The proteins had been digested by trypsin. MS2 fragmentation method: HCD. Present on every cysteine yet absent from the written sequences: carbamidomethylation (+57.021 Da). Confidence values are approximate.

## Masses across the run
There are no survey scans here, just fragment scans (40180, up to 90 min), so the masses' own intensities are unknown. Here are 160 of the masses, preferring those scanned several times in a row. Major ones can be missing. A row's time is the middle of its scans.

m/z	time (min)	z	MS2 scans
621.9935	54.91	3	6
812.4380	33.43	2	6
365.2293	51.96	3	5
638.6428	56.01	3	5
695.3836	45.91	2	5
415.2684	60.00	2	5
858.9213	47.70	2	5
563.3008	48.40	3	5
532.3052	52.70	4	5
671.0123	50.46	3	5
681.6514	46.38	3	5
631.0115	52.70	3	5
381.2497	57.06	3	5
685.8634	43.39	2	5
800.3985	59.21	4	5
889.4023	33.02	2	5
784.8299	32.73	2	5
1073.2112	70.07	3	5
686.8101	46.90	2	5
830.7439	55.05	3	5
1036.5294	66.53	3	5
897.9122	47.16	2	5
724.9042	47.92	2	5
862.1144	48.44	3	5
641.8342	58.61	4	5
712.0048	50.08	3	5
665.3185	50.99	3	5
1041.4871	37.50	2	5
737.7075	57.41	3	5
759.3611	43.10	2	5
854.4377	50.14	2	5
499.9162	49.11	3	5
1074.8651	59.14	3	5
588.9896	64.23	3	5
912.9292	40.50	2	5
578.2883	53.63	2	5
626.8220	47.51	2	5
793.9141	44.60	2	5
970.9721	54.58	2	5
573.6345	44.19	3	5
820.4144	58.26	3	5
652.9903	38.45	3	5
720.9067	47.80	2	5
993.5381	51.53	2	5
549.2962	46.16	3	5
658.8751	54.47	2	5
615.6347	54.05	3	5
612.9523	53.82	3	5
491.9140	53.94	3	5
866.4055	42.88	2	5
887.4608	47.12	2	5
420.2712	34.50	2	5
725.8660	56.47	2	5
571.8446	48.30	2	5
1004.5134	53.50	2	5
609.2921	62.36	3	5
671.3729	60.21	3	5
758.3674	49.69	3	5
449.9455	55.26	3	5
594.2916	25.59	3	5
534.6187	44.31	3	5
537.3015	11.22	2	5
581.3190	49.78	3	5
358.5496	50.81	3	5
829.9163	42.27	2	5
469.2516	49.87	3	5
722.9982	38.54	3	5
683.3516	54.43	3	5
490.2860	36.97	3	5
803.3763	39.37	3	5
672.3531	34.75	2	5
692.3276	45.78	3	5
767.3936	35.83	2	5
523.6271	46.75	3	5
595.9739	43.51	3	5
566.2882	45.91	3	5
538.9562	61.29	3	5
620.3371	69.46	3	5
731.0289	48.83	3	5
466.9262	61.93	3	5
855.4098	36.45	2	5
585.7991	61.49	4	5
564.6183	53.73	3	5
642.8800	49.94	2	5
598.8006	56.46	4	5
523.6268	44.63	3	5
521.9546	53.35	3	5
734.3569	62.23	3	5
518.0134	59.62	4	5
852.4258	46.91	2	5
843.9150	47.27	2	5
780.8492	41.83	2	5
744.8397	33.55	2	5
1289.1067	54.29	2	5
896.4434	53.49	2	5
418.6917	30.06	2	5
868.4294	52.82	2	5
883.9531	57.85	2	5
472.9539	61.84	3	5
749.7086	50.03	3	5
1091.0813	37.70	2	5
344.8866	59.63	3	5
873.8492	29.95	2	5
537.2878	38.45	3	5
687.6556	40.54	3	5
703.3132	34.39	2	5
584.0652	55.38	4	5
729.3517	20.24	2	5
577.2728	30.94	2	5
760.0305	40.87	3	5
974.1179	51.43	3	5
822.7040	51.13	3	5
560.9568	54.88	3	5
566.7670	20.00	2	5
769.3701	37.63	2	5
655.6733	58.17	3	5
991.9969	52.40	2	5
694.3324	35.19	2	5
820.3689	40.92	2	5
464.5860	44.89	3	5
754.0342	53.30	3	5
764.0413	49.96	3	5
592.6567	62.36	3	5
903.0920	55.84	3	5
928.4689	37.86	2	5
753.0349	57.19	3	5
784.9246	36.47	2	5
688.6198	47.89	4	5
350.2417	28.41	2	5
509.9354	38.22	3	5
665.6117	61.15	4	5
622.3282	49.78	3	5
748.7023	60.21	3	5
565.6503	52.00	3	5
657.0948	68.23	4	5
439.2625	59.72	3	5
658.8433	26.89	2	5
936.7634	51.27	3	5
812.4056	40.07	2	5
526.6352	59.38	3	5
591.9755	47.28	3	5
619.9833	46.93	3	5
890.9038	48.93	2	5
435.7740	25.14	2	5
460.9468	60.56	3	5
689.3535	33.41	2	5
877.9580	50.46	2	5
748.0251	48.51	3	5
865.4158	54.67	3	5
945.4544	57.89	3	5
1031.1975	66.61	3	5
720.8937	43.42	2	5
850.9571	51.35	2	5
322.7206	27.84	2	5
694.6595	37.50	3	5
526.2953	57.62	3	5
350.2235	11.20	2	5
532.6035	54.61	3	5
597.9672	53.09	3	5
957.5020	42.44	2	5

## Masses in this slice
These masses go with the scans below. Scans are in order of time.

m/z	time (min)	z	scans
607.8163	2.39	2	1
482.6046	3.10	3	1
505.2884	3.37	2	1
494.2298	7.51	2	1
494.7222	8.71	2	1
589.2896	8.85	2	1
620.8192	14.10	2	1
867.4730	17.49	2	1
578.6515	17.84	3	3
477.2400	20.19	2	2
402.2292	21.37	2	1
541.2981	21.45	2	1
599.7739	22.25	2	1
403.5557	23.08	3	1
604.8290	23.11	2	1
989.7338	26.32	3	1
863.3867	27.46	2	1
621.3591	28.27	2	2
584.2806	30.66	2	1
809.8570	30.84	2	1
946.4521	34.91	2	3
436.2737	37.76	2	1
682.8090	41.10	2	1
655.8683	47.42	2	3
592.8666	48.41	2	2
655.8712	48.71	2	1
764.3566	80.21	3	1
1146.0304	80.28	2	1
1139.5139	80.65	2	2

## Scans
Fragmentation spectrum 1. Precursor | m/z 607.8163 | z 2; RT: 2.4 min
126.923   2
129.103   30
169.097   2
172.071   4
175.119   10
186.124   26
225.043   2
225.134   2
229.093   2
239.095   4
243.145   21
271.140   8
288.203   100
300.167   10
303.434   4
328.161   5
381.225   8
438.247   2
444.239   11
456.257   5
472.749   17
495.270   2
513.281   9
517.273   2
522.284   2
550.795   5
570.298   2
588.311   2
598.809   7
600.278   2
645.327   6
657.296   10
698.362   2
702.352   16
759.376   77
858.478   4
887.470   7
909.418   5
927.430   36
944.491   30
Interpretation: GGGVGKGGGAGGDIR
Probability: 0.99
Other candidates: nothing close
Peak identities:
126.923   2 = unknown
129.103   30 = unknown
169.097   2 = unknown
172.071   4 = b3
175.119   10 = y1
186.124   26 = int GK
225.043   2 = unknown
225.134   2 = unknown
229.093   2 = unknown
239.095   4 = unknown
243.145   21 = a4
271.140   8 = b4
288.203   100 = y2
300.167   10 = a5
303.434   4 = unknown
328.161   5 = b5
381.225   8 = unknown
438.247   2 = b6-H2O
444.239   11 = y10 2+
456.257   5 = b6
472.749   17 = y11 2+
495.270   2 = b7-H2O
513.281   9 = b7
517.273   2 = y5
522.284   2 = y12 2+
550.795   5 = y13 2+
570.298   2 = b8
588.311   2 = y6
598.809   7 = parent-H2O 2+
600.278   2 = unknown
645.327   6 = y7
657.296   10 = unknown
698.362   2 = b10
702.352   16 = y8
759.376   77 = y9
858.478   4 = unknown
887.470   7 = y10
909.418   5 = b13-H2O
927.430   36 = b13
944.491   30 = y11

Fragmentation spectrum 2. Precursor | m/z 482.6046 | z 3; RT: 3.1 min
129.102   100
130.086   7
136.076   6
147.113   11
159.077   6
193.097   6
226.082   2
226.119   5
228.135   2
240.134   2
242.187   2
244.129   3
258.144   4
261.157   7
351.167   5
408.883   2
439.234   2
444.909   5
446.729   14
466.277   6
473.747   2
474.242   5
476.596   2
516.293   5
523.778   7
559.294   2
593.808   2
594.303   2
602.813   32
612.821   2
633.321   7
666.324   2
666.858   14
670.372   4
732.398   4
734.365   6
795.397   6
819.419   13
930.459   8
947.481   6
Interpretation: IKSAVQSVKDENK
Probability: 0.99
Other candidates: nothing close
Peak identities:
129.102   100 = y1-H2O
130.086   7 = y1-NH3
136.076   6 = unknown
147.113   11 = y1
159.077   6 = int SA
193.097   6 = unknown
226.082   2 = unknown
226.119   5 = unknown
228.135   2 = int VQ
240.134   2 = int SAV-H2O
242.187   2 = b2
244.129   3 = y2-NH3
258.144   4 = int SAV
261.157   7 = y2
351.167   5 = unknown
408.883   2 = unknown
439.234   2 = unknown
444.909   5 = y12 3+
446.729   14 = unknown
466.277   6 = unknown
473.747   2 = unknown
474.242   5 = y8 2+
476.596   2 = parent-H2O 3+
516.293   5 = unknown
523.778   7 = y9 2+
559.294   2 = y10 2+
593.808   2 = y11-H2O 2+
594.303   2 = y11-NH3 2+
602.813   32 = y11 2+
612.821   2 = unknown
633.321   7 = y5
666.324   2 = unknown
666.858   14 = y12 2+
670.372   4 = unknown
732.398   4 = y6
734.365   6 = unknown
795.397   6 = unknown
819.419   13 = y7
930.459   8 = y8-NH3
947.481   6 = y8

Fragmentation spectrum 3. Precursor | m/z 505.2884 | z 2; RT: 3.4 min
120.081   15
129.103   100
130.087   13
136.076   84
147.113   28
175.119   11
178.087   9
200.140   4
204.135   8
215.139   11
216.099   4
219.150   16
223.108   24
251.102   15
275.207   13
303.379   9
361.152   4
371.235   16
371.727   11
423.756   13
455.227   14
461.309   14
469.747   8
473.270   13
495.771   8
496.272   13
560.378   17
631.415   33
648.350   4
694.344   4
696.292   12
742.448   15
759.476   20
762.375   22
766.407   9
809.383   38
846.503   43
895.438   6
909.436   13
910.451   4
Interpretation: YSQAVSVKK
Probability: 0.99
Other candidates: nothing close
Peak identities:
120.081   15 = unknown
129.103   100 = y1-H2O
130.087   13 = y1-NH3
136.076   84 = imm Y
147.113   28 = y1
175.119   11 = unknown
178.087   9 = unknown
200.140   4 = unknown
204.135   8 = unknown
215.139   11 = unknown
216.099   4 = int SQ
219.150   16 = unknown
223.108   24 = a2
251.102   15 = b2
275.207   13 = y2
303.379   9 = unknown
361.152   4 = b3-H2O
371.235   16 = y7-H2O 2+
371.727   11 = y7-NH3 2+
423.756   13 = y8 2+
455.227   14 = unknown
461.309   14 = y4
469.747   8 = unknown
473.270   13 = unknown
495.771   8 = unknown
496.272   13 = unknown
560.378   17 = y5
631.415   33 = y6
648.350   4 = unknown
694.344   4 = unknown
696.292   12 = unknown
742.448   15 = y7-NH3
759.476   20 = y7
762.375   22 = unknown
766.407   9 = unknown
809.383   38 = unknown
846.503   43 = y8
895.438   6 = unknown
909.436   13 = unknown
910.451   4 = unknown

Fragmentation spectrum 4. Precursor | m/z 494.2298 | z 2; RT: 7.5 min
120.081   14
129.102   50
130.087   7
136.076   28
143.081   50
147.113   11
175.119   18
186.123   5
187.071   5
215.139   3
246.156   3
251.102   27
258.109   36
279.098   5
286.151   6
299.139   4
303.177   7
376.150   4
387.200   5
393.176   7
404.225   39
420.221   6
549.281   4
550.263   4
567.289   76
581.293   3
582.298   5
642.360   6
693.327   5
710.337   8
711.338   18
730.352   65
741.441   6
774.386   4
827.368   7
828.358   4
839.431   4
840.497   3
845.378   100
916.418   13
Interpretation: AADYYTQR
Probability: 0.99
Other candidates: nothing close
Peak identities:
120.081   14 = unknown
129.102   50 = unknown
130.087   7 = unknown
136.076   28 = imm Y
143.081   50 = b2
147.113   11 = unknown
175.119   18 = y1
186.123   5 = unknown
187.071   5 = int AD
215.139   3 = unknown
246.156   3 = unknown
251.102   27 = int DY-CO
258.109   36 = b3
279.098   5 = int DY
286.151   6 = y2-NH3
299.139   4 = unknown
303.177   7 = y2
376.150   4 = unknown
387.200   5 = y3-NH3
393.176   7 = int YTQ
404.225   39 = y3
420.221   6 = unknown
549.281   4 = y4-H2O
550.263   4 = y4-NH3
567.289   76 = y4
581.293   3 = unknown
582.298   5 = unknown
642.360   6 = unknown
693.327   5 = unknown
710.337   8 = unknown
711.338   18 = unknown
730.352   65 = y5
741.441   6 = unknown
774.386   4 = unknown
827.368   7 = y6-H2O
828.358   4 = y6-NH3
839.431   4 = unknown
840.497   3 = unknown
845.378   100 = y6
916.418   13 = y7

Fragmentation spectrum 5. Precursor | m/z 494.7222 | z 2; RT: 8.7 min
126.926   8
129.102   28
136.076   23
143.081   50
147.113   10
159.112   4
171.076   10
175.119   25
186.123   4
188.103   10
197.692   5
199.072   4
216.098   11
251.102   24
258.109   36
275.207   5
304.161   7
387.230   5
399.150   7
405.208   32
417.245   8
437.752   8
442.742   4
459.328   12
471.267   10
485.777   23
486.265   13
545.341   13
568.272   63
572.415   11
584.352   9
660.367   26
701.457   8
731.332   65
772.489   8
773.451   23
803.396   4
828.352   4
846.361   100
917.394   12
Compared with scan 4, the neutral mass is about 0.98 Da heavier. Shared peaks include that scan's b2, b3 and y1. Moved by the same mass: scan 4's y2 to 304.161, y3 to 405.208, y4 to 568.272, y5 to 731.332, y6 to 846.361.
Interpretation: AADYYTQ(+0.98)R
Probability: 0.99
Other candidates: nothing close
Peak identities:
126.926   8 = unknown
129.102   28 = unknown
136.076   23 = imm Y
143.081   50 = b2
147.113   10 = unknown
159.112   4 = unknown
171.076   10 = unknown
175.119   25 = y1
186.123   4 = unknown
188.103   10 = unknown
197.692   5 = unknown
199.072   4 = unknown
216.098   11 = unknown
251.102   24 = unknown
258.109   36 = b3
275.207   5 = unknown
304.161   7 = y2
387.230   5 = unknown
399.150   7 = unknown
405.208   32 = y3
417.245   8 = unknown
437.752   8 = unknown
442.742   4 = unknown
459.328   12 = unknown
471.267   10 = unknown
485.777   23 = unknown
486.265   13 = unknown
545.341   13 = unknown
568.272   63 = y4
572.415   11 = unknown
584.352   9 = unknown
660.367   26 = unknown
701.457   8 = unknown
731.332   65 = y5
772.489   8 = unknown
773.451   23 = unknown
803.396   4 = unknown
828.352   4 = y6-H2O
846.361   100 = y6
917.394   12 = y7

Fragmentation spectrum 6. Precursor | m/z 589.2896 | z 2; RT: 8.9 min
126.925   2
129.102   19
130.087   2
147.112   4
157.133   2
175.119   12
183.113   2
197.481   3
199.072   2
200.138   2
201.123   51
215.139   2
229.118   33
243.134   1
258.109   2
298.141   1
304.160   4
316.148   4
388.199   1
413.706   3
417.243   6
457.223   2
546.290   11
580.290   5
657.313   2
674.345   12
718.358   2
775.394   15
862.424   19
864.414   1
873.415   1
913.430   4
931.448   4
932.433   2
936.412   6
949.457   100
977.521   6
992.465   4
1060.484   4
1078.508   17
Interpretation: VESSTQELER
Probability: 0.99
Other candidates: nothing close
Peak identities:
126.925   2 = unknown
129.102   19 = unknown
130.087   2 = unknown
147.112   4 = unknown
157.133   2 = unknown
175.119   12 = y1
183.113   2 = unknown
197.481   3 = unknown
199.072   2 = unknown
200.138   2 = unknown
201.123   51 = a2
215.139   2 = int EL-CO
229.118   33 = b2
243.134   1 = int EL
258.109   2 = int QE
298.141   1 = b3-H2O
304.160   4 = y2
316.148   4 = b3
388.199   1 = y6 2+
413.706   3 = unknown
417.243   6 = y3
457.223   2 = unknown
546.290   11 = y4
580.290   5 = parent-H2O 2+
657.313   2 = y5-NH3
674.345   12 = y5
718.358   2 = unknown
775.394   15 = y6
862.424   19 = y7
864.414   1 = unknown
873.415   1 = unknown
913.430   4 = unknown
931.448   4 = y8-H2O
932.433   2 = y8-NH3
936.412   6 = unknown
949.457   100 = y8
977.521   6 = unknown
992.465   4 = unknown
1060.484   4 = y9-H2O
1078.508   17 = y9

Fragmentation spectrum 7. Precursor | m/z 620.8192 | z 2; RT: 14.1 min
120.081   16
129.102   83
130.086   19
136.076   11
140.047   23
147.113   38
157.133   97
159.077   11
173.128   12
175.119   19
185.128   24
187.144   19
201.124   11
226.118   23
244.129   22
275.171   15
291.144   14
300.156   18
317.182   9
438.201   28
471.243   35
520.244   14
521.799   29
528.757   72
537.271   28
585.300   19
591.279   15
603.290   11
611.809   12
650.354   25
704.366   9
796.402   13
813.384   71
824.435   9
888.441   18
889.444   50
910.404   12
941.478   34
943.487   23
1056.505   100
Interpretation: AIDKM(+31.99)IVM(+15.99)GSK
Probability: 0.90
Other candidates: nothing close
Peak identities:
120.081   16 = unknown
129.102   83 = y1-H2O
130.086   19 = y1-NH3
136.076   11 = unknown
140.047   23 = unknown
147.113   38 = y1
157.133   97 = a2
159.077   11 = unknown
173.128   12 = unknown
175.119   19 = unknown
185.128   24 = b2
187.144   19 = unknown
201.124   11 = unknown
226.118   23 = unknown
244.129   22 = int DK
275.171   15 = unknown
291.144   14 = unknown
300.156   18 = b3
317.182   9 = unknown
438.201   28 = y4
471.243   35 = y8 2+
520.244   14 = y5-NH3
521.799   29 = unknown
528.757   72 = y9 2+
537.271   28 = y5
585.300   19 = y10 2+
591.279   15 = b5
603.290   11 = unknown
611.809   12 = parent-H2O 2+
650.354   25 = y6
704.366   9 = b6
796.402   13 = unknown
813.384   71 = y7
824.435   9 = unknown
888.441   18 = unknown
889.444   50 = unknown
910.404   12 = unknown
941.478   34 = y8
943.487   23 = b9-CH4SO
1056.505   100 = y9

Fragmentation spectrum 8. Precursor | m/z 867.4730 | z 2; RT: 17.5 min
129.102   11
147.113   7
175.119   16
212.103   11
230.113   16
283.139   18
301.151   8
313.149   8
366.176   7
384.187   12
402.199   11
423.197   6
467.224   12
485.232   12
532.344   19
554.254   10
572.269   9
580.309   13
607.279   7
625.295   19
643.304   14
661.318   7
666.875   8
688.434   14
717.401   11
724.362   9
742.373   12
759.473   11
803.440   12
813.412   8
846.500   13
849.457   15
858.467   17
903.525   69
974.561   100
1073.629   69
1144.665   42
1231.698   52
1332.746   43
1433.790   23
Interpretation: GATATTSAVAGSAGVGSLKK
Probability: 0.99
Other candidates: nothing close
Peak identities:
129.102   11 = y1-H2O
147.113   7 = y1
175.119   16 = unknown
212.103   11 = b3-H2O
230.113   16 = b3
283.139   18 = b4-H2O
301.151   8 = b4
313.149   8 = unknown
366.176   7 = unknown
384.187   12 = b5-H2O
402.199   11 = b5
423.197   6 = unknown
467.224   12 = unknown
485.232   12 = b6-H2O
532.344   19 = y5
554.254   10 = unknown
572.269   9 = b7-H2O
580.309   13 = unknown
607.279   7 = unknown
625.295   19 = unknown
643.304   14 = b8-H2O
661.318   7 = b8
666.875   8 = y15 2+
688.434   14 = y7
717.401   11 = y16 2+
724.362   9 = unknown
742.373   12 = b9-H2O
759.473   11 = y8
803.440   12 = y18 2+
813.412   8 = b10-H2O
846.500   13 = y9
849.457   15 = unknown
858.467   17 = parent-H2O 2+
903.525   69 = y10
974.561   100 = y11
1073.629   69 = y12
1144.665   42 = y13
1231.698   52 = y14
1332.746   43 = y15
1433.790   23 = y16

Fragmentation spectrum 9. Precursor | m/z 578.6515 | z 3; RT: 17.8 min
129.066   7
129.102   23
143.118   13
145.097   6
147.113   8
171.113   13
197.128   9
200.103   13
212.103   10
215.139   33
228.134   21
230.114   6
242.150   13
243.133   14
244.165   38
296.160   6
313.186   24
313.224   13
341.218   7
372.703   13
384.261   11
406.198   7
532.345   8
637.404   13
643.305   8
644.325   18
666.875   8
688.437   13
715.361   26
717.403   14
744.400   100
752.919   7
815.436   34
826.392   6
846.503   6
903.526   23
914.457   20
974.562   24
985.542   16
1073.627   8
Same neutral mass as scan 8, in a different charge state and at about the same time. Shared peaks include that scan's y5, y7, y9, y10, y11, y12, y15 2+ and y16 2+.
Interpretation: GATATTSAVAGSAGVGSLKK
Probability: 0.99
Other candidates: nothing close
Peak identities:
129.066   7 = b2
129.102   23 = y1-H2O
143.118   13 = unknown
145.097   6 = unknown
147.113   8 = y1
171.113   13 = unknown
197.128   9 = unknown
200.103   13 = unknown
212.103   10 = b3-H2O
215.139   33 = unknown
228.134   21 = int VAG
230.114   6 = b3
242.150   13 = int AVA
243.133   14 = unknown
244.165   38 = unknown
296.160   6 = unknown
313.186   24 = unknown
313.224   13 = unknown
341.218   7 = unknown
372.703   13 = unknown
384.261   11 = unknown
406.198   7 = unknown
532.345   8 = y5
637.404   13 = unknown
643.305   8 = b8-H2O
644.325   18 = unknown
666.875   8 = y15 2+
688.437   13 = y7
715.361   26 = unknown
717.403   14 = y16 2+
744.400   100 = y17-NH3 2+
752.919   7 = y17 2+
815.436   34 = unknown
826.392   6 = unknown
846.503   6 = y9
903.526   23 = y10
914.457   20 = unknown
974.562   24 = y11
985.542   16 = unknown
1073.627   8 = y12

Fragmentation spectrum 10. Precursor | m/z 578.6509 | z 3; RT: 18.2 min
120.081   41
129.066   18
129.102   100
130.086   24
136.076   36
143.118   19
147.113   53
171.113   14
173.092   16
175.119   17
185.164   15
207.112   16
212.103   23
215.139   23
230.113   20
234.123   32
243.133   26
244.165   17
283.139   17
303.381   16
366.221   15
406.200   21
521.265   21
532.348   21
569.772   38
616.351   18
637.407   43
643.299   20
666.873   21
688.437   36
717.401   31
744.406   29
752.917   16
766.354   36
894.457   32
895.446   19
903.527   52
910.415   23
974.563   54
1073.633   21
Same neutral mass as scan 8, at another charge. The peaks in common include that scan's y1, y5, y7, y10, y11, y12, y15 2+ and y16 2+.
Interpretation: GATATTSAVAGSAGVGSLKK
Probability: 0.99
Other candidates: nothing close
Peak identities:
120.081   41 = unknown
129.066   18 = b2
129.102   100 = y1-H2O
130.086   24 = y1-NH3
136.076   36 = unknown
143.118   19 = int AV-CO
147.113   53 = y1
171.113   14 = int AV
173.092   16 = int AT
175.119   17 = unknown
185.164   15 = unknown
207.112   16 = unknown
212.103   23 = b3-H2O
215.139   23 = unknown
230.113   20 = b3
234.123   32 = unknown
243.133   26 = unknown
244.165   17 = unknown
283.139   17 = b4-H2O
303.381   16 = unknown
366.221   15 = unknown
406.200   21 = unknown
521.265   21 = unknown
532.348   21 = y5
569.772   38 = unknown
616.351   18 = y14 2+
637.407   43 = unknown
643.299   20 = b8-H2O
666.873   21 = y15 2+
688.437   36 = y7
717.401   31 = y16 2+
744.406   29 = y17-NH3 2+
752.917   16 = y17 2+
766.354   36 = unknown
894.457   32 = unknown
895.446   19 = unknown
903.527   52 = y10
910.415   23 = unknown
974.563   54 = y11
1073.633   21 = y12

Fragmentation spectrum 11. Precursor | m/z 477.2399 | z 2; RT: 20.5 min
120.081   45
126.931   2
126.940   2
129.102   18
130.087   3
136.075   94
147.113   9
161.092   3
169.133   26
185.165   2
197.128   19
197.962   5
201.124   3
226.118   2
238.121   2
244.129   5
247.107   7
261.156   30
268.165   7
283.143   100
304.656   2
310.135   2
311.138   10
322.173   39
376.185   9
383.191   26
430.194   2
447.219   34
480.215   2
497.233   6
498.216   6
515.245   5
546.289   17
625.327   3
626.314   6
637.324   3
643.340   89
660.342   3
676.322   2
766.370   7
Interpretation: YFPVADNK
Probability: 0.99
Other candidates: nothing close
Peak identities:
120.081   45 = imm F
126.931   2 = unknown
126.940   2 = unknown
129.102   18 = y1-H2O
130.087   3 = y1-NH3
136.075   94 = imm Y
147.113   9 = y1
161.092   3 = unknown
169.133   26 = int PV-CO
185.165   2 = unknown
197.128   19 = int PV
197.962   5 = unknown
201.124   3 = unknown
226.118   2 = unknown
238.121   2 = unknown
244.129   5 = y2-NH3
247.107   7 = unknown
261.156   30 = y2
268.165   7 = int PVA
283.143   100 = a2
304.656   2 = unknown
310.135   2 = unknown
311.138   10 = b2
322.173   39 = y6 2+
376.185   9 = y3
383.191   26 = int PVAD
430.194   2 = y4-NH3
447.219   34 = y4
480.215   2 = unknown
497.233   6 = int PVADN
498.216   6 = unknown
515.245   5 = unknown
546.289   17 = y5
625.327   3 = y6-H2O
626.314   6 = y6-NH3
637.324   3 = unknown
643.340   89 = y6
660.342   3 = unknown
676.322   2 = unknown
766.370   7 = unknown

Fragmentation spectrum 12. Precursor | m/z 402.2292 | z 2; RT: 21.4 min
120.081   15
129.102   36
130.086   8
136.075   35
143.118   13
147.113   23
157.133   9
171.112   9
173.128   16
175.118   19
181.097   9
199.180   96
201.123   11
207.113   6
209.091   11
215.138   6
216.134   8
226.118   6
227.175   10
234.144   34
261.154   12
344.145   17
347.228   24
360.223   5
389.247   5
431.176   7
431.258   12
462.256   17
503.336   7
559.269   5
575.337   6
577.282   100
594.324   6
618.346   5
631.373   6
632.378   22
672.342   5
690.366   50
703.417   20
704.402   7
Interpretation: not identified

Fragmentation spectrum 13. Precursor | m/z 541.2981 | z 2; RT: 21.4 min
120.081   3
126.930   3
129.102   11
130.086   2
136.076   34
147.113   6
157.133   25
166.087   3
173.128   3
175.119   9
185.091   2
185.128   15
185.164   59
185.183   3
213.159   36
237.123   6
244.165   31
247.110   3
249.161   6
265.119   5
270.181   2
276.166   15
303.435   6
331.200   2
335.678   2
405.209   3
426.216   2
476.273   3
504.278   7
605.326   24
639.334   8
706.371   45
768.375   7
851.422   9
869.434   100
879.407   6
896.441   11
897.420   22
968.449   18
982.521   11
Interpretation: VLYTTVETR
Probability: 0.99
Other candidates: nothing close
Peak identities:
120.081   3 = unknown
126.930   3 = unknown
129.102   11 = unknown
130.086   2 = unknown
136.076   34 = imm Y
147.113   6 = unknown
157.133   25 = unknown
166.087   3 = unknown
173.128   3 = unknown
175.119   9 = y1
185.091   2 = unknown
185.128   15 = unknown
185.164   59 = a2
185.183   3 = unknown
213.159   36 = b2
237.123   6 = int YT-CO
244.165   31 = unknown
247.110   3 = int YT-H2O
249.161   6 = unknown
265.119   5 = int YT
270.181   2 = unknown
276.166   15 = y2
303.435   6 = unknown
331.200   2 = unknown
335.678   2 = unknown
405.209   3 = y3
426.216   2 = y7-H2O 2+
476.273   3 = unknown
504.278   7 = y4
605.326   24 = y5
639.334   8 = unknown
706.371   45 = y6
768.375   7 = unknown
851.422   9 = y7-H2O
869.434   100 = y7
879.407   6 = unknown
896.441   11 = unknown
897.420   22 = unknown
968.449   18 = unknown
982.521   11 = y8
Apparently also in the isolation window: LAEEYSLEK, charge 2, m/z 541.27; its peaks: y1 147.113, b2 185.128, y4 476.273, y5 639.334, y6 768.375, y7 897.420

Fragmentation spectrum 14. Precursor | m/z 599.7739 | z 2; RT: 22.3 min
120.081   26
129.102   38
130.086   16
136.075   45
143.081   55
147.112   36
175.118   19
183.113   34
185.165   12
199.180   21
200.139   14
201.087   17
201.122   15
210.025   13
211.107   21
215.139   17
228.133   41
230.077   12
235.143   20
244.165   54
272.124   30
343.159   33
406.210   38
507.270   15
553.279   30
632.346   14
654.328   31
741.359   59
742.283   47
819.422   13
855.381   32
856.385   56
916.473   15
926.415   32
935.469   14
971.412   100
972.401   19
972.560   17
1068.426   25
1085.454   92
Interpretation: INDDSTFCVK
Probability: 0.99
Other candidates: nothing close
Peak identities:
120.081   26 = imm F
129.102   38 = y1-H2O
130.086   16 = y1-NH3
136.075   45 = unknown
143.081   55 = unknown
147.112   36 = y1
175.118   19 = unknown
183.113   34 = unknown
185.165   12 = unknown
199.180   21 = unknown
200.139   14 = a2
201.087   17 = unknown
201.122   15 = unknown
210.025   13 = unknown
211.107   21 = b2-NH3
215.139   17 = unknown
228.133   41 = b2
230.077   12 = int ND
235.143   20 = unknown
244.165   54 = unknown
272.124   30 = unknown
343.159   33 = b3
406.210   38 = y3
507.270   15 = unknown
553.279   30 = y4
632.346   14 = unknown
654.328   31 = y5
741.359   59 = y6
742.283   47 = unknown
819.422   13 = unknown
855.381   32 = unknown
856.385   56 = y7
916.473   15 = unknown
926.415   32 = unknown
935.469   14 = unknown
971.412   100 = y8
972.401   19 = unknown
972.560   17 = unknown
1068.426   25 = y9-NH3
1085.454   92 = y9

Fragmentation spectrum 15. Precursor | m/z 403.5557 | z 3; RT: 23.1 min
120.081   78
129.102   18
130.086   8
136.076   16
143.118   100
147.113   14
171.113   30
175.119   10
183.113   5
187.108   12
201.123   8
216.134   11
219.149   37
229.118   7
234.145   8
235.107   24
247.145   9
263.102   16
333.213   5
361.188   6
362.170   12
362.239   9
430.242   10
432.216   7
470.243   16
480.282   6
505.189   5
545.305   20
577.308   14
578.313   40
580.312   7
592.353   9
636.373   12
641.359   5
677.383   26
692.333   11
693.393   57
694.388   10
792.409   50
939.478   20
Interpretation: GIVFDVSESKK
Probability: 0.99
Other candidates: nothing close
Peak identities:
120.081   78 = imm F
129.102   18 = y1-H2O
130.086   8 = y1-NH3
136.076   16 = unknown
143.118   100 = a2
147.113   14 = y1
171.113   30 = b2
175.119   10 = unknown
183.113   5 = unknown
187.108   12 = int VS
201.123   8 = unknown
216.134   11 = int SK
219.149   37 = int VF-CO
229.118   7 = unknown
234.145   8 = unknown
235.107   24 = int FD-CO
247.145   9 = int VF
263.102   16 = int FD
333.213   5 = unknown
361.188   6 = unknown
362.170   12 = int VFD
362.239   9 = y3
430.242   10 = unknown
432.216   7 = unknown
470.243   16 = y8 2+
480.282   6 = unknown
505.189   5 = unknown
545.305   20 = unknown
577.308   14 = unknown
578.313   40 = y5
580.312   7 = unknown
592.353   9 = unknown
636.373   12 = unknown
641.359   5 = unknown
677.383   26 = y6
692.333   11 = unknown
693.393   57 = unknown
694.388   10 = unknown
792.409   50 = y7
939.478   20 = y8

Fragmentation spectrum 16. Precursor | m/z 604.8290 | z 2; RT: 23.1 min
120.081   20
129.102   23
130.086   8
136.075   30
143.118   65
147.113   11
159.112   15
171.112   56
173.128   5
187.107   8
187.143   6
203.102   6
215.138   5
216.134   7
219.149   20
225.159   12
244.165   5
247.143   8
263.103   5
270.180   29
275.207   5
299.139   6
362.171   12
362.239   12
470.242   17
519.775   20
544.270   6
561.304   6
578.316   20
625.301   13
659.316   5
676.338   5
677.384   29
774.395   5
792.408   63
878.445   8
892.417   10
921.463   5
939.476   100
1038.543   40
Same neutral mass as scan 15, in a different charge state and at about the same time. Recurring here: that scan's b2, y1, y3, y5, y6, y7, y8 and y8 2+.
Interpretation: GIVFDVSESKK
Probability: 0.99
Other candidates: nothing close
Peak identities:
120.081   20 = imm F
129.102   23 = y1-H2O
130.086   8 = y1-NH3
136.075   30 = unknown
143.118   65 = a2
147.113   11 = y1
159.112   15 = int VS-CO
171.112   56 = b2
173.128   5 = unknown
187.107   8 = int VS
187.143   6 = unknown
203.102   6 = unknown
215.138   5 = unknown
216.134   7 = int SK
219.149   20 = int VF-CO
225.159   12 = unknown
244.165   5 = unknown
247.143   8 = int VF
263.103   5 = int FD
270.180   29 = b3
275.207   5 = y2
299.139   6 = unknown
362.171   12 = int VFD
362.239   12 = y3
470.242   17 = y8 2+
519.775   20 = y9 2+
544.270   6 = unknown
561.304   6 = unknown
578.316   20 = y5
625.301   13 = unknown
659.316   5 = unknown
676.338   5 = unknown
677.384   29 = y6
774.395   5 = y7-H2O
792.408   63 = y7
878.445   8 = unknown
892.417   10 = unknown
921.463   5 = y8-H2O
939.476   100 = y8
1038.543   40 = y9

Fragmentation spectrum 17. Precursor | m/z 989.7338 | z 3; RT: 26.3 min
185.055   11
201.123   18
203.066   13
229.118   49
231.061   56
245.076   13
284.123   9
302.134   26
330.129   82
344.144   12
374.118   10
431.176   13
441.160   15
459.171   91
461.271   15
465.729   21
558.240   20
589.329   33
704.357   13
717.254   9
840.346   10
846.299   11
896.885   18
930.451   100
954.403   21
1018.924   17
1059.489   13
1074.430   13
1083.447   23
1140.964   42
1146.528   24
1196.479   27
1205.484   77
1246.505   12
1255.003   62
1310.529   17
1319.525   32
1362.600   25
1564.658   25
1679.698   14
Interpretation: unidentified

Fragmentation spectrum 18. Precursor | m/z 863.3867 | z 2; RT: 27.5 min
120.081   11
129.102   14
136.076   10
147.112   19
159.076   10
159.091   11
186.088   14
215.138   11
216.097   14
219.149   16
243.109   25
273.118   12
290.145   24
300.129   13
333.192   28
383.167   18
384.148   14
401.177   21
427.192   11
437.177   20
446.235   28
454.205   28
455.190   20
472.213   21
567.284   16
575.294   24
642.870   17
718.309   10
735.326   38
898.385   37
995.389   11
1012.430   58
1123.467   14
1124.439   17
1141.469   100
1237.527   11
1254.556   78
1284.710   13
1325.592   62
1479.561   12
Interpretation: TGGGQALENYCNQWK
Probability: 0.99
Other candidates: nothing close
Peak identities:
120.081   11 = unknown
129.102   14 = y1-H2O
136.076   10 = imm Y
147.112   19 = y1
159.076   10 = b2
159.091   11 = imm W
186.088   14 = int GQ
215.138   11 = unknown
216.097   14 = b3
219.149   16 = unknown
243.109   25 = int NQ
273.118   12 = b4
290.145   24 = unknown
300.129   13 = int GGGQ
333.192   28 = y2
383.167   18 = b5-H2O
384.148   14 = b5-NH3
401.177   21 = b5
427.192   11 = unknown
437.177   20 = unknown
446.235   28 = unknown
454.205   28 = b6-H2O
455.190   20 = b6-NH3
472.213   21 = b6
567.284   16 = b7-H2O
575.294   24 = y4
642.870   17 = unknown
718.309   10 = unknown
735.326   38 = y5
898.385   37 = y6
995.389   11 = unknown
1012.430   58 = y7
1123.467   14 = y8-H2O
1124.439   17 = y8-NH3
1141.469   100 = y8
1237.527   11 = y9-NH3
1254.556   78 = y9
1284.710   13 = unknown
1325.592   62 = y10
1479.561   12 = unknown

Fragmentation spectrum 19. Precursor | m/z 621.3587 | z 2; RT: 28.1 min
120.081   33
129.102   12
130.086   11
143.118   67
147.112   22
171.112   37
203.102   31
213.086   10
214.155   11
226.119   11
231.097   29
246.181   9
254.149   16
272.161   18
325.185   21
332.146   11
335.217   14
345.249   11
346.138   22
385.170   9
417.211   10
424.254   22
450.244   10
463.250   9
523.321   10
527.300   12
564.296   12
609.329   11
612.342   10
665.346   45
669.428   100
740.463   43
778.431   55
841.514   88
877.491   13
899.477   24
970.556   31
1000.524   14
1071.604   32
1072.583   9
Interpretation: GITETAPQVVVK
Probability: 0.99
Other candidates: nothing close
Peak identities:
120.081   33 = unknown
129.102   12 = y1-H2O
130.086   11 = y1-NH3
143.118   67 = a2
147.112   22 = y1
171.112   37 = b2
203.102   31 = int TE-CO
213.086   10 = int TE-H2O
214.155   11 = unknown
226.119   11 = int PQ
231.097   29 = int TE
246.181   9 = y2
254.149   16 = b3-H2O
272.161   18 = b3
325.185   21 = int PQV
332.146   11 = int TET
335.217   14 = y6 2+
345.249   11 = y3
346.138   22 = unknown
385.170   9 = unknown
417.211   10 = unknown
424.254   22 = int PQVV
450.244   10 = unknown
463.250   9 = unknown
523.321   10 = int PQVVV
527.300   12 = y10-H2O 2+
564.296   12 = unknown
609.329   11 = unknown
612.342   10 = unknown
665.346   45 = unknown
669.428   100 = y6
740.463   43 = y7
778.431   55 = unknown
841.514   88 = y8
877.491   13 = unknown
899.477   24 = unknown
970.556   31 = y9
1000.524   14 = unknown
1071.604   32 = y10
1072.583   9 = unknown

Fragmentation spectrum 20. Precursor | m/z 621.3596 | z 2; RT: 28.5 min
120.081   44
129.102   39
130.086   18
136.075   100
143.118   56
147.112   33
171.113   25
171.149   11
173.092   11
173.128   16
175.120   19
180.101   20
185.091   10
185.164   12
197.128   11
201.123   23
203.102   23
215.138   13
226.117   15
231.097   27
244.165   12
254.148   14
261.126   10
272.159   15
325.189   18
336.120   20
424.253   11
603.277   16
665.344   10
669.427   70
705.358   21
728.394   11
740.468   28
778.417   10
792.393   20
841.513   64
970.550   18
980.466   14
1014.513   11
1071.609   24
The same precursor as scan 19 and at about the same time. The peaks in common include that scan's b2, b3, y1, y6, y7, y8, y9 and y10.
Interpretation: GITETAPQVVVK
Probability: 0.99
Other candidates: nothing close
Peak identities:
120.081   44 = unknown
129.102   39 = y1-H2O
130.086   18 = y1-NH3
136.075   100 = unknown
143.118   56 = a2
147.112   33 = y1
171.113   25 = b2
171.149   11 = unknown
173.092   11 = int TA
173.128   16 = unknown
175.120   19 = unknown
180.101   20 = unknown
185.091   10 = unknown
185.164   12 = unknown
197.128   11 = int IT-H2O
201.123   23 = unknown
203.102   23 = int TE-CO
215.138   13 = int IT
226.117   15 = int PQ
231.097   27 = int TE
244.165   12 = a3
254.148   14 = b3-H2O
261.126   10 = unknown
272.159   15 = b3
325.189   18 = int PQV
336.120   20 = unknown
424.253   11 = int PQVV
603.277   16 = unknown
665.344   10 = unknown
669.427   70 = y6
705.358   21 = unknown
728.394   11 = unknown
740.468   28 = y7
778.417   10 = unknown
792.393   20 = unknown
841.513   64 = y8
970.550   18 = y9
980.466   14 = unknown
1014.513   11 = unknown
1071.609   24 = y10

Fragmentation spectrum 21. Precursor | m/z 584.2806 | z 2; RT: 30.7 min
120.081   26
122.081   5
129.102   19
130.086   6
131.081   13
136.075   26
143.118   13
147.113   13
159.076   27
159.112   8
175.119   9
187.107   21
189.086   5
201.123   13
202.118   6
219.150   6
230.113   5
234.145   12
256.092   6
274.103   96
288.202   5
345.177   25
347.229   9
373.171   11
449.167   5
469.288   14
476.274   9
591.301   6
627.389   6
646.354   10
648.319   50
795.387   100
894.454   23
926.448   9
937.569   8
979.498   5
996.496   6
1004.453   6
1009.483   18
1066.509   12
Interpretation: TGDVFGDELSK
Probability: 0.99
Other candidates: nothing close
Peak identities:
120.081   26 = imm F
122.081   5 = unknown
129.102   19 = y1-H2O
130.086   6 = y1-NH3
131.081   13 = a2
136.075   26 = unknown
143.118   13 = unknown
147.113   13 = y1
159.076   27 = b2
159.112   8 = unknown
175.119   9 = unknown
187.107   21 = unknown
189.086   5 = unknown
201.123   13 = int LS
202.118   6 = unknown
219.150   6 = unknown
230.113   5 = unknown
234.145   12 = y2
256.092   6 = b3-H2O
274.103   96 = b3
288.202   5 = unknown
345.177   25 = a4
347.229   9 = y3
373.171   11 = b4
449.167   5 = int FGDE
469.288   14 = unknown
476.274   9 = y4
591.301   6 = y5
627.389   6 = unknown
646.354   10 = unknown
648.319   50 = y6
795.387   100 = y7
894.454   23 = y8
926.448   9 = unknown
937.569   8 = unknown
979.498   5 = unknown
996.496   6 = unknown
1004.453   6 = unknown
1009.483   18 = y9
1066.509   12 = y10

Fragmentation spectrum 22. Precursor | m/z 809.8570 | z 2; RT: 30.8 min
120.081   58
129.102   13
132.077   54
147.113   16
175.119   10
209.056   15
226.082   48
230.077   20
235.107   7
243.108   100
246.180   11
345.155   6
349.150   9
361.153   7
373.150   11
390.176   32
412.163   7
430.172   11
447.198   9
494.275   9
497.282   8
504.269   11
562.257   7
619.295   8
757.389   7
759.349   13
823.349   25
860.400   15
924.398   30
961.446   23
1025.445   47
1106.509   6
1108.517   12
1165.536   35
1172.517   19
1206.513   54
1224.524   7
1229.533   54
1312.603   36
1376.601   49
Interpretation: NQFGFTTGM(+15.99)DEEVK
Probability: 0.99
Other candidates: nothing close
Peak identities:
120.081   58 = imm F
129.102   13 = y1-H2O
132.077   54 = unknown
147.113   16 = y1
175.119   10 = unknown
209.056   15 = unknown
226.082   48 = b2-NH3
230.077   20 = unknown
235.107   7 = unknown
243.108   100 = b2
246.180   11 = y2
345.155   6 = unknown
349.150   9 = unknown
361.153   7 = unknown
373.150   11 = b3-NH3
390.176   32 = b3
412.163   7 = unknown
430.172   11 = b4-NH3
447.198   9 = b4
494.275   9 = unknown
497.282   8 = unknown
504.269   11 = y4
562.257   7 = unknown
619.295   8 = y5
757.389   7 = unknown
759.349   13 = y7-CH4SO
823.349   25 = y7
860.400   15 = y8-CH4SO
924.398   30 = y8
961.446   23 = y9-CH4SO
1025.445   47 = y9
1106.509   6 = unknown
1108.517   12 = y10-CH4SO
1165.536   35 = y11-CH4SO
1172.517   19 = y10
1206.513   54 = unknown
1224.524   7 = unknown
1229.533   54 = y11
1312.603   36 = y12-CH4SO
1376.601   49 = y12

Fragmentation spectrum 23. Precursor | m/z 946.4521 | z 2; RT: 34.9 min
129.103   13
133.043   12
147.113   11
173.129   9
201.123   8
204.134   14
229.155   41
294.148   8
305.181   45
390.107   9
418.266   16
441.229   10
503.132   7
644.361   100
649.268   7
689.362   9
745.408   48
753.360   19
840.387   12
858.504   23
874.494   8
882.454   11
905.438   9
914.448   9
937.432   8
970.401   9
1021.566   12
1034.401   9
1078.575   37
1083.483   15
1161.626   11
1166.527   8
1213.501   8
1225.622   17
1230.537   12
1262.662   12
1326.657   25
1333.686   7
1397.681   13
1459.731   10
Interpretation: ISMM(+31.99)ATM(+15.99)GYITPEITGK
Probability: 0.70
Other candidates: ISM(+31.99)MATM(+15.99)GYITPEITGK (0.20)
Localization is not certain.
Peak identities (best match):
129.103   13 = y1-H2O
133.043   12 = unknown
147.113   11 = y1
173.129   9 = a2
201.123   8 = b2
204.134   14 = y2
229.155   41 = unknown
294.148   8 = unknown
305.181   45 = y3
390.107   9 = unknown
418.266   16 = y4
441.229   10 = unknown
503.132   7 = unknown
644.361   100 = y6
649.268   7 = b6-H2O
689.362   9 = unknown
745.408   48 = y7
753.360   19 = unknown
840.387   12 = unknown
858.504   23 = unknown
874.494   8 = unknown
882.454   11 = unknown
905.438   9 = unknown
914.448   9 = parent-CH4SO 2+
937.432   8 = parent-H2O 2+
970.401   9 = b9-CH4SO
1021.566   12 = y9
1034.401   9 = b9
1078.575   37 = y10
1083.483   15 = b10-CH4SO
1161.626   11 = unknown
1166.527   8 = unknown
1213.501   8 = unknown
1225.622   17 = y11
1230.537   12 = unknown
1262.662   12 = y12-CH4SO
1326.657   25 = y12
1333.686   7 = unknown
1397.681   13 = unknown
1459.731   10 = unknown

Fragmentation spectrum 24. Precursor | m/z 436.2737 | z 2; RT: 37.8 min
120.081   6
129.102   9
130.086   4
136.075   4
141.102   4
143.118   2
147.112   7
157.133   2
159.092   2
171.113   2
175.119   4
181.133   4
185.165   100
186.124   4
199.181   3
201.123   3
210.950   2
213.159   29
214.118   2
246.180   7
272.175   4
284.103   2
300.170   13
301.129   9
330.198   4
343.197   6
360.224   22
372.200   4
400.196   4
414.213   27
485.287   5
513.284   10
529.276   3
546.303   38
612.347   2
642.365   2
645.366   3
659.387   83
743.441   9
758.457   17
Interpretation: LVIWNVK
Probability: 0.99
Other candidates: nothing close
Peak identities:
120.081   6 = unknown
129.102   9 = y1-H2O
130.086   4 = y1-NH3
136.075   4 = unknown
141.102   4 = unknown
143.118   2 = unknown
147.112   7 = y1
157.133   2 = unknown
159.092   2 = imm W
171.113   2 = unknown
175.119   4 = unknown
181.133   4 = unknown
185.165   100 = a2
186.124   4 = int NV-CO
199.181   3 = unknown
201.123   3 = unknown
210.950   2 = unknown
213.159   29 = b2
214.118   2 = int NV
246.180   7 = y2
272.175   4 = int IW-CO
284.103   2 = unknown
300.170   13 = int IW
301.129   9 = int WN
330.198   4 = y5 2+
343.197   6 = y3-NH3
360.224   22 = y3
372.200   4 = unknown
400.196   4 = int WNV
414.213   27 = int IWN
485.287   5 = unknown
513.284   10 = int VIWN
529.276   3 = y4-NH3
546.303   38 = y4
612.347   2 = unknown
642.365   2 = y5-NH3
645.366   3 = unknown
659.387   83 = y5
743.441   9 = unknown
758.457   17 = y6

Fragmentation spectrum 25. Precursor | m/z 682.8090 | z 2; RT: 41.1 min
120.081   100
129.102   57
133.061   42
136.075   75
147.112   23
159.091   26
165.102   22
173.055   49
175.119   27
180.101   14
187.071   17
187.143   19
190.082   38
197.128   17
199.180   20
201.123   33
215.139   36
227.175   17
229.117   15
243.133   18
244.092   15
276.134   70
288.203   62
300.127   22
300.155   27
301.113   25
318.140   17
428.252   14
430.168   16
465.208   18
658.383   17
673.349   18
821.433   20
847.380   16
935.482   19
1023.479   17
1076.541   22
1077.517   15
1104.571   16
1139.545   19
Interpretation: no peptide assigned

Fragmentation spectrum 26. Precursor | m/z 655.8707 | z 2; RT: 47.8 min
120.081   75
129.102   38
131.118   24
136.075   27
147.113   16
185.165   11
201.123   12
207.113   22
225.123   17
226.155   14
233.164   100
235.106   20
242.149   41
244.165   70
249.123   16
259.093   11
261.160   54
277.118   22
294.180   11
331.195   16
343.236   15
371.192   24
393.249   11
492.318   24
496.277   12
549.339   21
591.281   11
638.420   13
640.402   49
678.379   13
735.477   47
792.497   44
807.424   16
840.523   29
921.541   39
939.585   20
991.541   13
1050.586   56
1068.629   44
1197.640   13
Interpretation: IFEEGPPVVVPK
Probability: 0.99
Other candidates: nothing close
Peak identities:
120.081   75 = imm F
129.102   38 = y1-H2O
131.118   24 = unknown
136.075   27 = unknown
147.113   16 = y1
185.165   11 = unknown
201.123   12 = unknown
207.113   22 = unknown
225.123   17 = unknown
226.155   14 = y2-H2O
233.164   100 = a2
235.106   20 = unknown
242.149   41 = unknown
244.165   70 = y2
249.123   16 = int FE-CO
259.093   11 = int EE
261.160   54 = b2
277.118   22 = int FE
294.180   11 = int PPV
331.195   16 = unknown
343.236   15 = y3
371.192   24 = unknown
393.249   11 = int PPVV
492.318   24 = int PPVVV
496.277   12 = unknown
549.339   21 = unknown
591.281   11 = unknown
638.420   13 = y6
640.402   49 = unknown
678.379   13 = unknown
735.477   47 = y7
792.497   44 = y8
807.424   16 = unknown
840.523   29 = unknown
921.541   39 = y9
939.585   20 = unknown
991.541   13 = unknown
1050.586   56 = y10
1068.629   44 = unknown
1197.640   13 = y11

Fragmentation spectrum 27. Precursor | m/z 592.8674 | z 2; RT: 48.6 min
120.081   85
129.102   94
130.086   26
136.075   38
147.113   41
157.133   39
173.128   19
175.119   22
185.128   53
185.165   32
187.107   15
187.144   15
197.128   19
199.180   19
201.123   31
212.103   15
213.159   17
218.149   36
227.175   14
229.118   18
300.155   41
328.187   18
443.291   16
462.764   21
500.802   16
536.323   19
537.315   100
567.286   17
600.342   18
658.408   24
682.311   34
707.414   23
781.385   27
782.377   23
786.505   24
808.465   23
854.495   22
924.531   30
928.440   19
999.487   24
Interpretation: LADVKDIVIAK
Probability: 0.99
Other candidates: nothing close
Peak identities:
120.081   85 = unknown
129.102   94 = y1-H2O
130.086   26 = y1-NH3
136.075   38 = unknown
147.113   41 = y1
157.133   39 = a2
173.128   19 = unknown
175.119   22 = unknown
185.128   53 = b2
185.165   32 = unknown
187.107   15 = unknown
187.144   15 = unknown
197.128   19 = unknown
199.180   19 = unknown
201.123   31 = y2-NH3
212.103   15 = unknown
213.159   17 = unknown
218.149   36 = y2
227.175   14 = unknown
229.118   18 = unknown
300.155   41 = b3
328.187   18 = int DIV
443.291   16 = y8 2+
462.764   21 = unknown
500.802   16 = y9 2+
536.323   19 = y10 2+
537.315   100 = unknown
567.286   17 = unknown
600.342   18 = unknown
658.408   24 = y6
682.311   34 = unknown
707.414   23 = unknown
781.385   27 = unknown
782.377   23 = unknown
786.505   24 = y7
808.465   23 = unknown
854.495   22 = b8
924.531   30 = unknown
928.440   19 = unknown
999.487   24 = unknown

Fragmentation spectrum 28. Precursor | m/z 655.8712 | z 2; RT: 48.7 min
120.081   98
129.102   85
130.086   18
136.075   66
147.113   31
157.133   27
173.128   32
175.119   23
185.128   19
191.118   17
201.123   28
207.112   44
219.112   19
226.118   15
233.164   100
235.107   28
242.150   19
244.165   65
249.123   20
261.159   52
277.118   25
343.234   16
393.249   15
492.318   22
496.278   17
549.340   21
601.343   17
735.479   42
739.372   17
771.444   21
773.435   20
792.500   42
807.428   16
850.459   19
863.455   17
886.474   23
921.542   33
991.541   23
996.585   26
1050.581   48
The same precursor as scan 26. Shared peaks include scan 26's b2, y1, y2, y3, y7, y8, y9 and y10.
Interpretation: IFEEGPPVVVPK
Probability: 0.99
Other candidates: nothing close
Peak identities:
120.081   98 = imm F
129.102   85 = y1-H2O
130.086   18 = y1-NH3
136.075   66 = unknown
147.113   31 = y1
157.133   27 = unknown
173.128   32 = unknown
175.119   23 = unknown
185.128   19 = unknown
191.118   17 = unknown
201.123   28 = unknown
207.112   44 = unknown
219.112   19 = unknown
226.118   15 = unknown
233.164   100 = a2
235.107   28 = unknown
242.150   19 = unknown
244.165   65 = y2
249.123   20 = int FE-CO
261.159   52 = b2
277.118   25 = int FE
343.234   16 = y3
393.249   15 = int PPVV
492.318   22 = int PPVVV
496.278   17 = unknown
549.340   21 = unknown
601.343   17 = unknown
735.479   42 = y7
739.372   17 = unknown
771.444   21 = unknown
773.435   20 = unknown
792.500   42 = y8
807.428   16 = unknown
850.459   19 = unknown
863.455   17 = unknown
886.474   23 = unknown
921.542   33 = y9
991.541   23 = unknown
996.585   26 = unknown
1050.581   48 = y10

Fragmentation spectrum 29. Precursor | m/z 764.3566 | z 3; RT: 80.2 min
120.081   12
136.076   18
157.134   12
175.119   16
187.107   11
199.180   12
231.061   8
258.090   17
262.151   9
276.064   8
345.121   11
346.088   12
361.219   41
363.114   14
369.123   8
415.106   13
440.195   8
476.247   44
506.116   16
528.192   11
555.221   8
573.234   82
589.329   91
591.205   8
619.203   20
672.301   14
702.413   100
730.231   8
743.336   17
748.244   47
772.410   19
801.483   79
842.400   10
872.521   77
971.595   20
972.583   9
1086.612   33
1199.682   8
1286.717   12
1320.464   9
Interpretation: DDDCLEPCSLDVAVLIDVSR
Probability: 0.99
Other candidates: nothing close
Peak identities:
120.081   12 = unknown
136.076   18 = unknown
157.134   12 = unknown
175.119   16 = y1
187.107   11 = int VS
199.180   12 = unknown
231.061   8 = b2
258.090   17 = int PC
262.151   9 = y2
276.064   8 = int DC
345.121   11 = int PCS
346.088   12 = b3
361.219   41 = y3
363.114   14 = unknown
369.123   8 = unknown
415.106   13 = unknown
440.195   8 = unknown
476.247   44 = y4
506.116   16 = b4
528.192   11 = unknown
555.221   8 = unknown
573.234   82 = int PCSLD
589.329   91 = y5
591.205   8 = a5
619.203   20 = b5
672.301   14 = int PCSLDV
702.413   100 = y6
730.231   8 = b6-H2O
743.336   17 = unknown
748.244   47 = b6
772.410   19 = y14 2+
801.483   79 = y7
842.400   10 = unknown
872.521   77 = y8
971.595   20 = y9
972.583   9 = unknown
1086.612   33 = y10
1199.682   8 = unknown
1286.717   12 = unknown
1320.464   9 = b11

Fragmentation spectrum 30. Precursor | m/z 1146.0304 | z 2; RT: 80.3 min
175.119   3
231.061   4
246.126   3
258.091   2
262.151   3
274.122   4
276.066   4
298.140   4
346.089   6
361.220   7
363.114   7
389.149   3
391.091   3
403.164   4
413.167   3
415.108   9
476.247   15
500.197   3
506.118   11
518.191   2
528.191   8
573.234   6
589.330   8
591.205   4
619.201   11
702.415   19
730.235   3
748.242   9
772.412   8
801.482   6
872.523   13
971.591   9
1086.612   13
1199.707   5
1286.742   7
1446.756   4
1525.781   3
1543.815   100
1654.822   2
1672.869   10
The same neutral mass as scan 29, at another charge and at about the same time. Recurring here: that scan's y4, y5, y6, y7, y8, y9, y10 and y14 2+.
Interpretation: DDDCLEPCSLDVAVLIDVSR
Probability: 0.99
Other candidates: nothing close
Peak identities:
175.119   3 = y1
231.061   4 = b2
246.126   3 = int CL-CO
258.091   2 = int PC
262.151   3 = y2
274.122   4 = int CL
276.066   4 = int DC
298.140   4 = unknown
346.089   6 = b3
361.220   7 = y3
363.114   7 = unknown
389.149   3 = int DCL
391.091   3 = int DDC
403.164   4 = int CLE
413.167   3 = unknown
415.108   9 = unknown
476.247   15 = y4
500.197   3 = unknown
506.118   11 = b4
518.191   2 = int DCLE
528.191   8 = unknown
573.234   6 = int PCSLD
589.330   8 = y5
591.205   4 = a5
619.201   11 = b5
702.415   19 = y6
730.235   3 = b6-H2O
748.242   9 = b6
772.412   8 = y14 2+
801.482   6 = y7
872.523   13 = y8
971.591   9 = y9
1086.612   13 = y10
1199.707   5 = y11
1286.742   7 = y12
1446.756   4 = y13
1525.781   3 = unknown
1543.815   100 = y14
1654.822   2 = unknown
1672.869   10 = y15

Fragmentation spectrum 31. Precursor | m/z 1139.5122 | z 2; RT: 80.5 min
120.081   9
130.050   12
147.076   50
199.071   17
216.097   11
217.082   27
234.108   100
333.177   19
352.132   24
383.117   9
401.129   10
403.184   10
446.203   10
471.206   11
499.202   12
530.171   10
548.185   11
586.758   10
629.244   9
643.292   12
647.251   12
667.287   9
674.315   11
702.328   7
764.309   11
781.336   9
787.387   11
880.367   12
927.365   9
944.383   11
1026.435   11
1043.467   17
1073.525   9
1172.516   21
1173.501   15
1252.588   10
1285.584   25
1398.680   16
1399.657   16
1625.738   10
Interpretation: FGM(+15.99)FPANYVELIEDSSEVSQ
Probability: 0.99
Other candidates: nothing close
Peak identities:
120.081   9 = imm F
130.050   12 = y1-NH3
147.076   50 = y1
199.071   17 = unknown
216.097   11 = y2-H2O
217.082   27 = y2-NH3
234.108   100 = y2
333.177   19 = y3
352.132   24 = b3
383.117   9 = unknown
401.129   10 = unknown
403.184   10 = int SSEV
446.203   10 = int PANY
471.206   11 = a4
499.202   12 = b4
530.171   10 = unknown
548.185   11 = unknown
586.758   10 = unknown
629.244   9 = unknown
643.292   12 = unknown
647.251   12 = unknown
667.287   9 = b6
674.315   11 = int PANYVE
702.328   7 = unknown
764.309   11 = b7-NH3
781.336   9 = b7
787.387   11 = unknown
880.367   12 = y8
927.365   9 = b8-NH3
944.383   11 = b8
1026.435   11 = b9-NH3
1043.467   17 = b9
1073.525   9 = unknown
1172.516   21 = b10
1173.501   15 = unknown
1252.588   10 = unknown
1285.584   25 = b11
1398.680   16 = b12
1399.657   16 = unknown
1625.738   10 = b14-NH3

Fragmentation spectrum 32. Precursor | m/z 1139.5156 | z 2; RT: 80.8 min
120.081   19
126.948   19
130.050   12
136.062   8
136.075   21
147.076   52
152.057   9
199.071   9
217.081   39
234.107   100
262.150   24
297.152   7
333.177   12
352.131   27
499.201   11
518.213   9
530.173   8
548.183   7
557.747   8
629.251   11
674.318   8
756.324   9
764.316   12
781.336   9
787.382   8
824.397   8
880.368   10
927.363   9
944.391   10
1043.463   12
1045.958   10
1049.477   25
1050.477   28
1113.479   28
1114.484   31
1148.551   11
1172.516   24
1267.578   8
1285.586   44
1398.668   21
The same precursor as scan 31 and at about the same time. The peaks in common include scan 31's b8, b9, b10, b11, b12, y1, y2 and y3.
Interpretation: FGM(+15.99)FPANYVELIEDSSEVSQ
Probability: 0.99
Other candidates: nothing close
Peak identities:
120.081   19 = imm F
126.948   19 = unknown
130.050   12 = y1-NH3
136.062   8 = unknown
136.075   21 = imm Y
147.076   52 = y1
152.057   9 = unknown
199.071   9 = unknown
217.081   39 = y2-NH3
234.107   100 = y2
262.150   24 = unknown
297.152   7 = unknown
333.177   12 = y3
352.131   27 = b3
499.201   11 = b4
518.213   9 = unknown
530.173   8 = unknown
548.183   7 = unknown
557.747   8 = unknown
629.251   11 = unknown
674.318   8 = int PANYVE
756.324   9 = unknown
764.316   12 = b7-NH3
781.336   9 = b7
787.382   8 = unknown
824.397   8 = unknown
880.368   10 = unknown
927.363   9 = b8-NH3
944.391   10 = b8
1043.463   12 = b9
1045.958   10 = unknown
1049.477   25 = unknown
1050.477   28 = unknown
1113.479   28 = unknown
1114.484   31 = unknown
1148.551   11 = unknown
1172.516   24 = b10
1267.578   8 = b11-H2O
1285.586   44 = b11
1398.668   21 = b12

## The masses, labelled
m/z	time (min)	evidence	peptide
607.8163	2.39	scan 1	GGGVGKGGGAGGDIR
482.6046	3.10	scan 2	IKSAVQSVKDENK
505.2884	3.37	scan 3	YSQAVSVKK
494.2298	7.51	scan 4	AADYYTQR
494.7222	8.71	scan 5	AADYYTQ(+0.98)R
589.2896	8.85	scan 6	VESSTQELER
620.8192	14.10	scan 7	AIDKM(+31.99)IVM(+15.99)GSK
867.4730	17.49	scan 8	GATATTSAVAGSAGVGSLKK
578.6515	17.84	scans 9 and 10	GATATTSAVAGSAGVGSLKK
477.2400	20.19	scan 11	YFPVADNK
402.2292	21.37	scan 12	unlabelled
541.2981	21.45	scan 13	VLYTTVETR
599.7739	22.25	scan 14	INDDSTFCVK
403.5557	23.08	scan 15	GIVFDVSESKK
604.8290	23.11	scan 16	GIVFDVSESKK
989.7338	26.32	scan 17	unlabelled
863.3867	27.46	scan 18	TGGGQALENYCNQWK
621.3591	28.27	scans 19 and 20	GITETAPQVVVK
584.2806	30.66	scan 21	TGDVFGDELSK
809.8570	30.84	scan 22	NQFGFTTGM(+15.99)DEEVK
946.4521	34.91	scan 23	ISMM(+31.99)ATM(+15.99)GYITPEITGK (site uncertain)
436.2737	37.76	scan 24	LVIWNVK
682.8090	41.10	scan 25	unlabelled
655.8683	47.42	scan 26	IFEEGPPVVVPK
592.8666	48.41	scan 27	LADVKDIVIAK
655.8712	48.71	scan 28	IFEEGPPVVVPK
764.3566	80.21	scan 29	DDDCLEPCSLDVAVLIDVSR
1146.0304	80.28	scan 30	DDDCLEPCSLDVAVLIDVSR
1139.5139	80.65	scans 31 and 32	FGM(+15.99)FPANYVELIEDSSEVSQ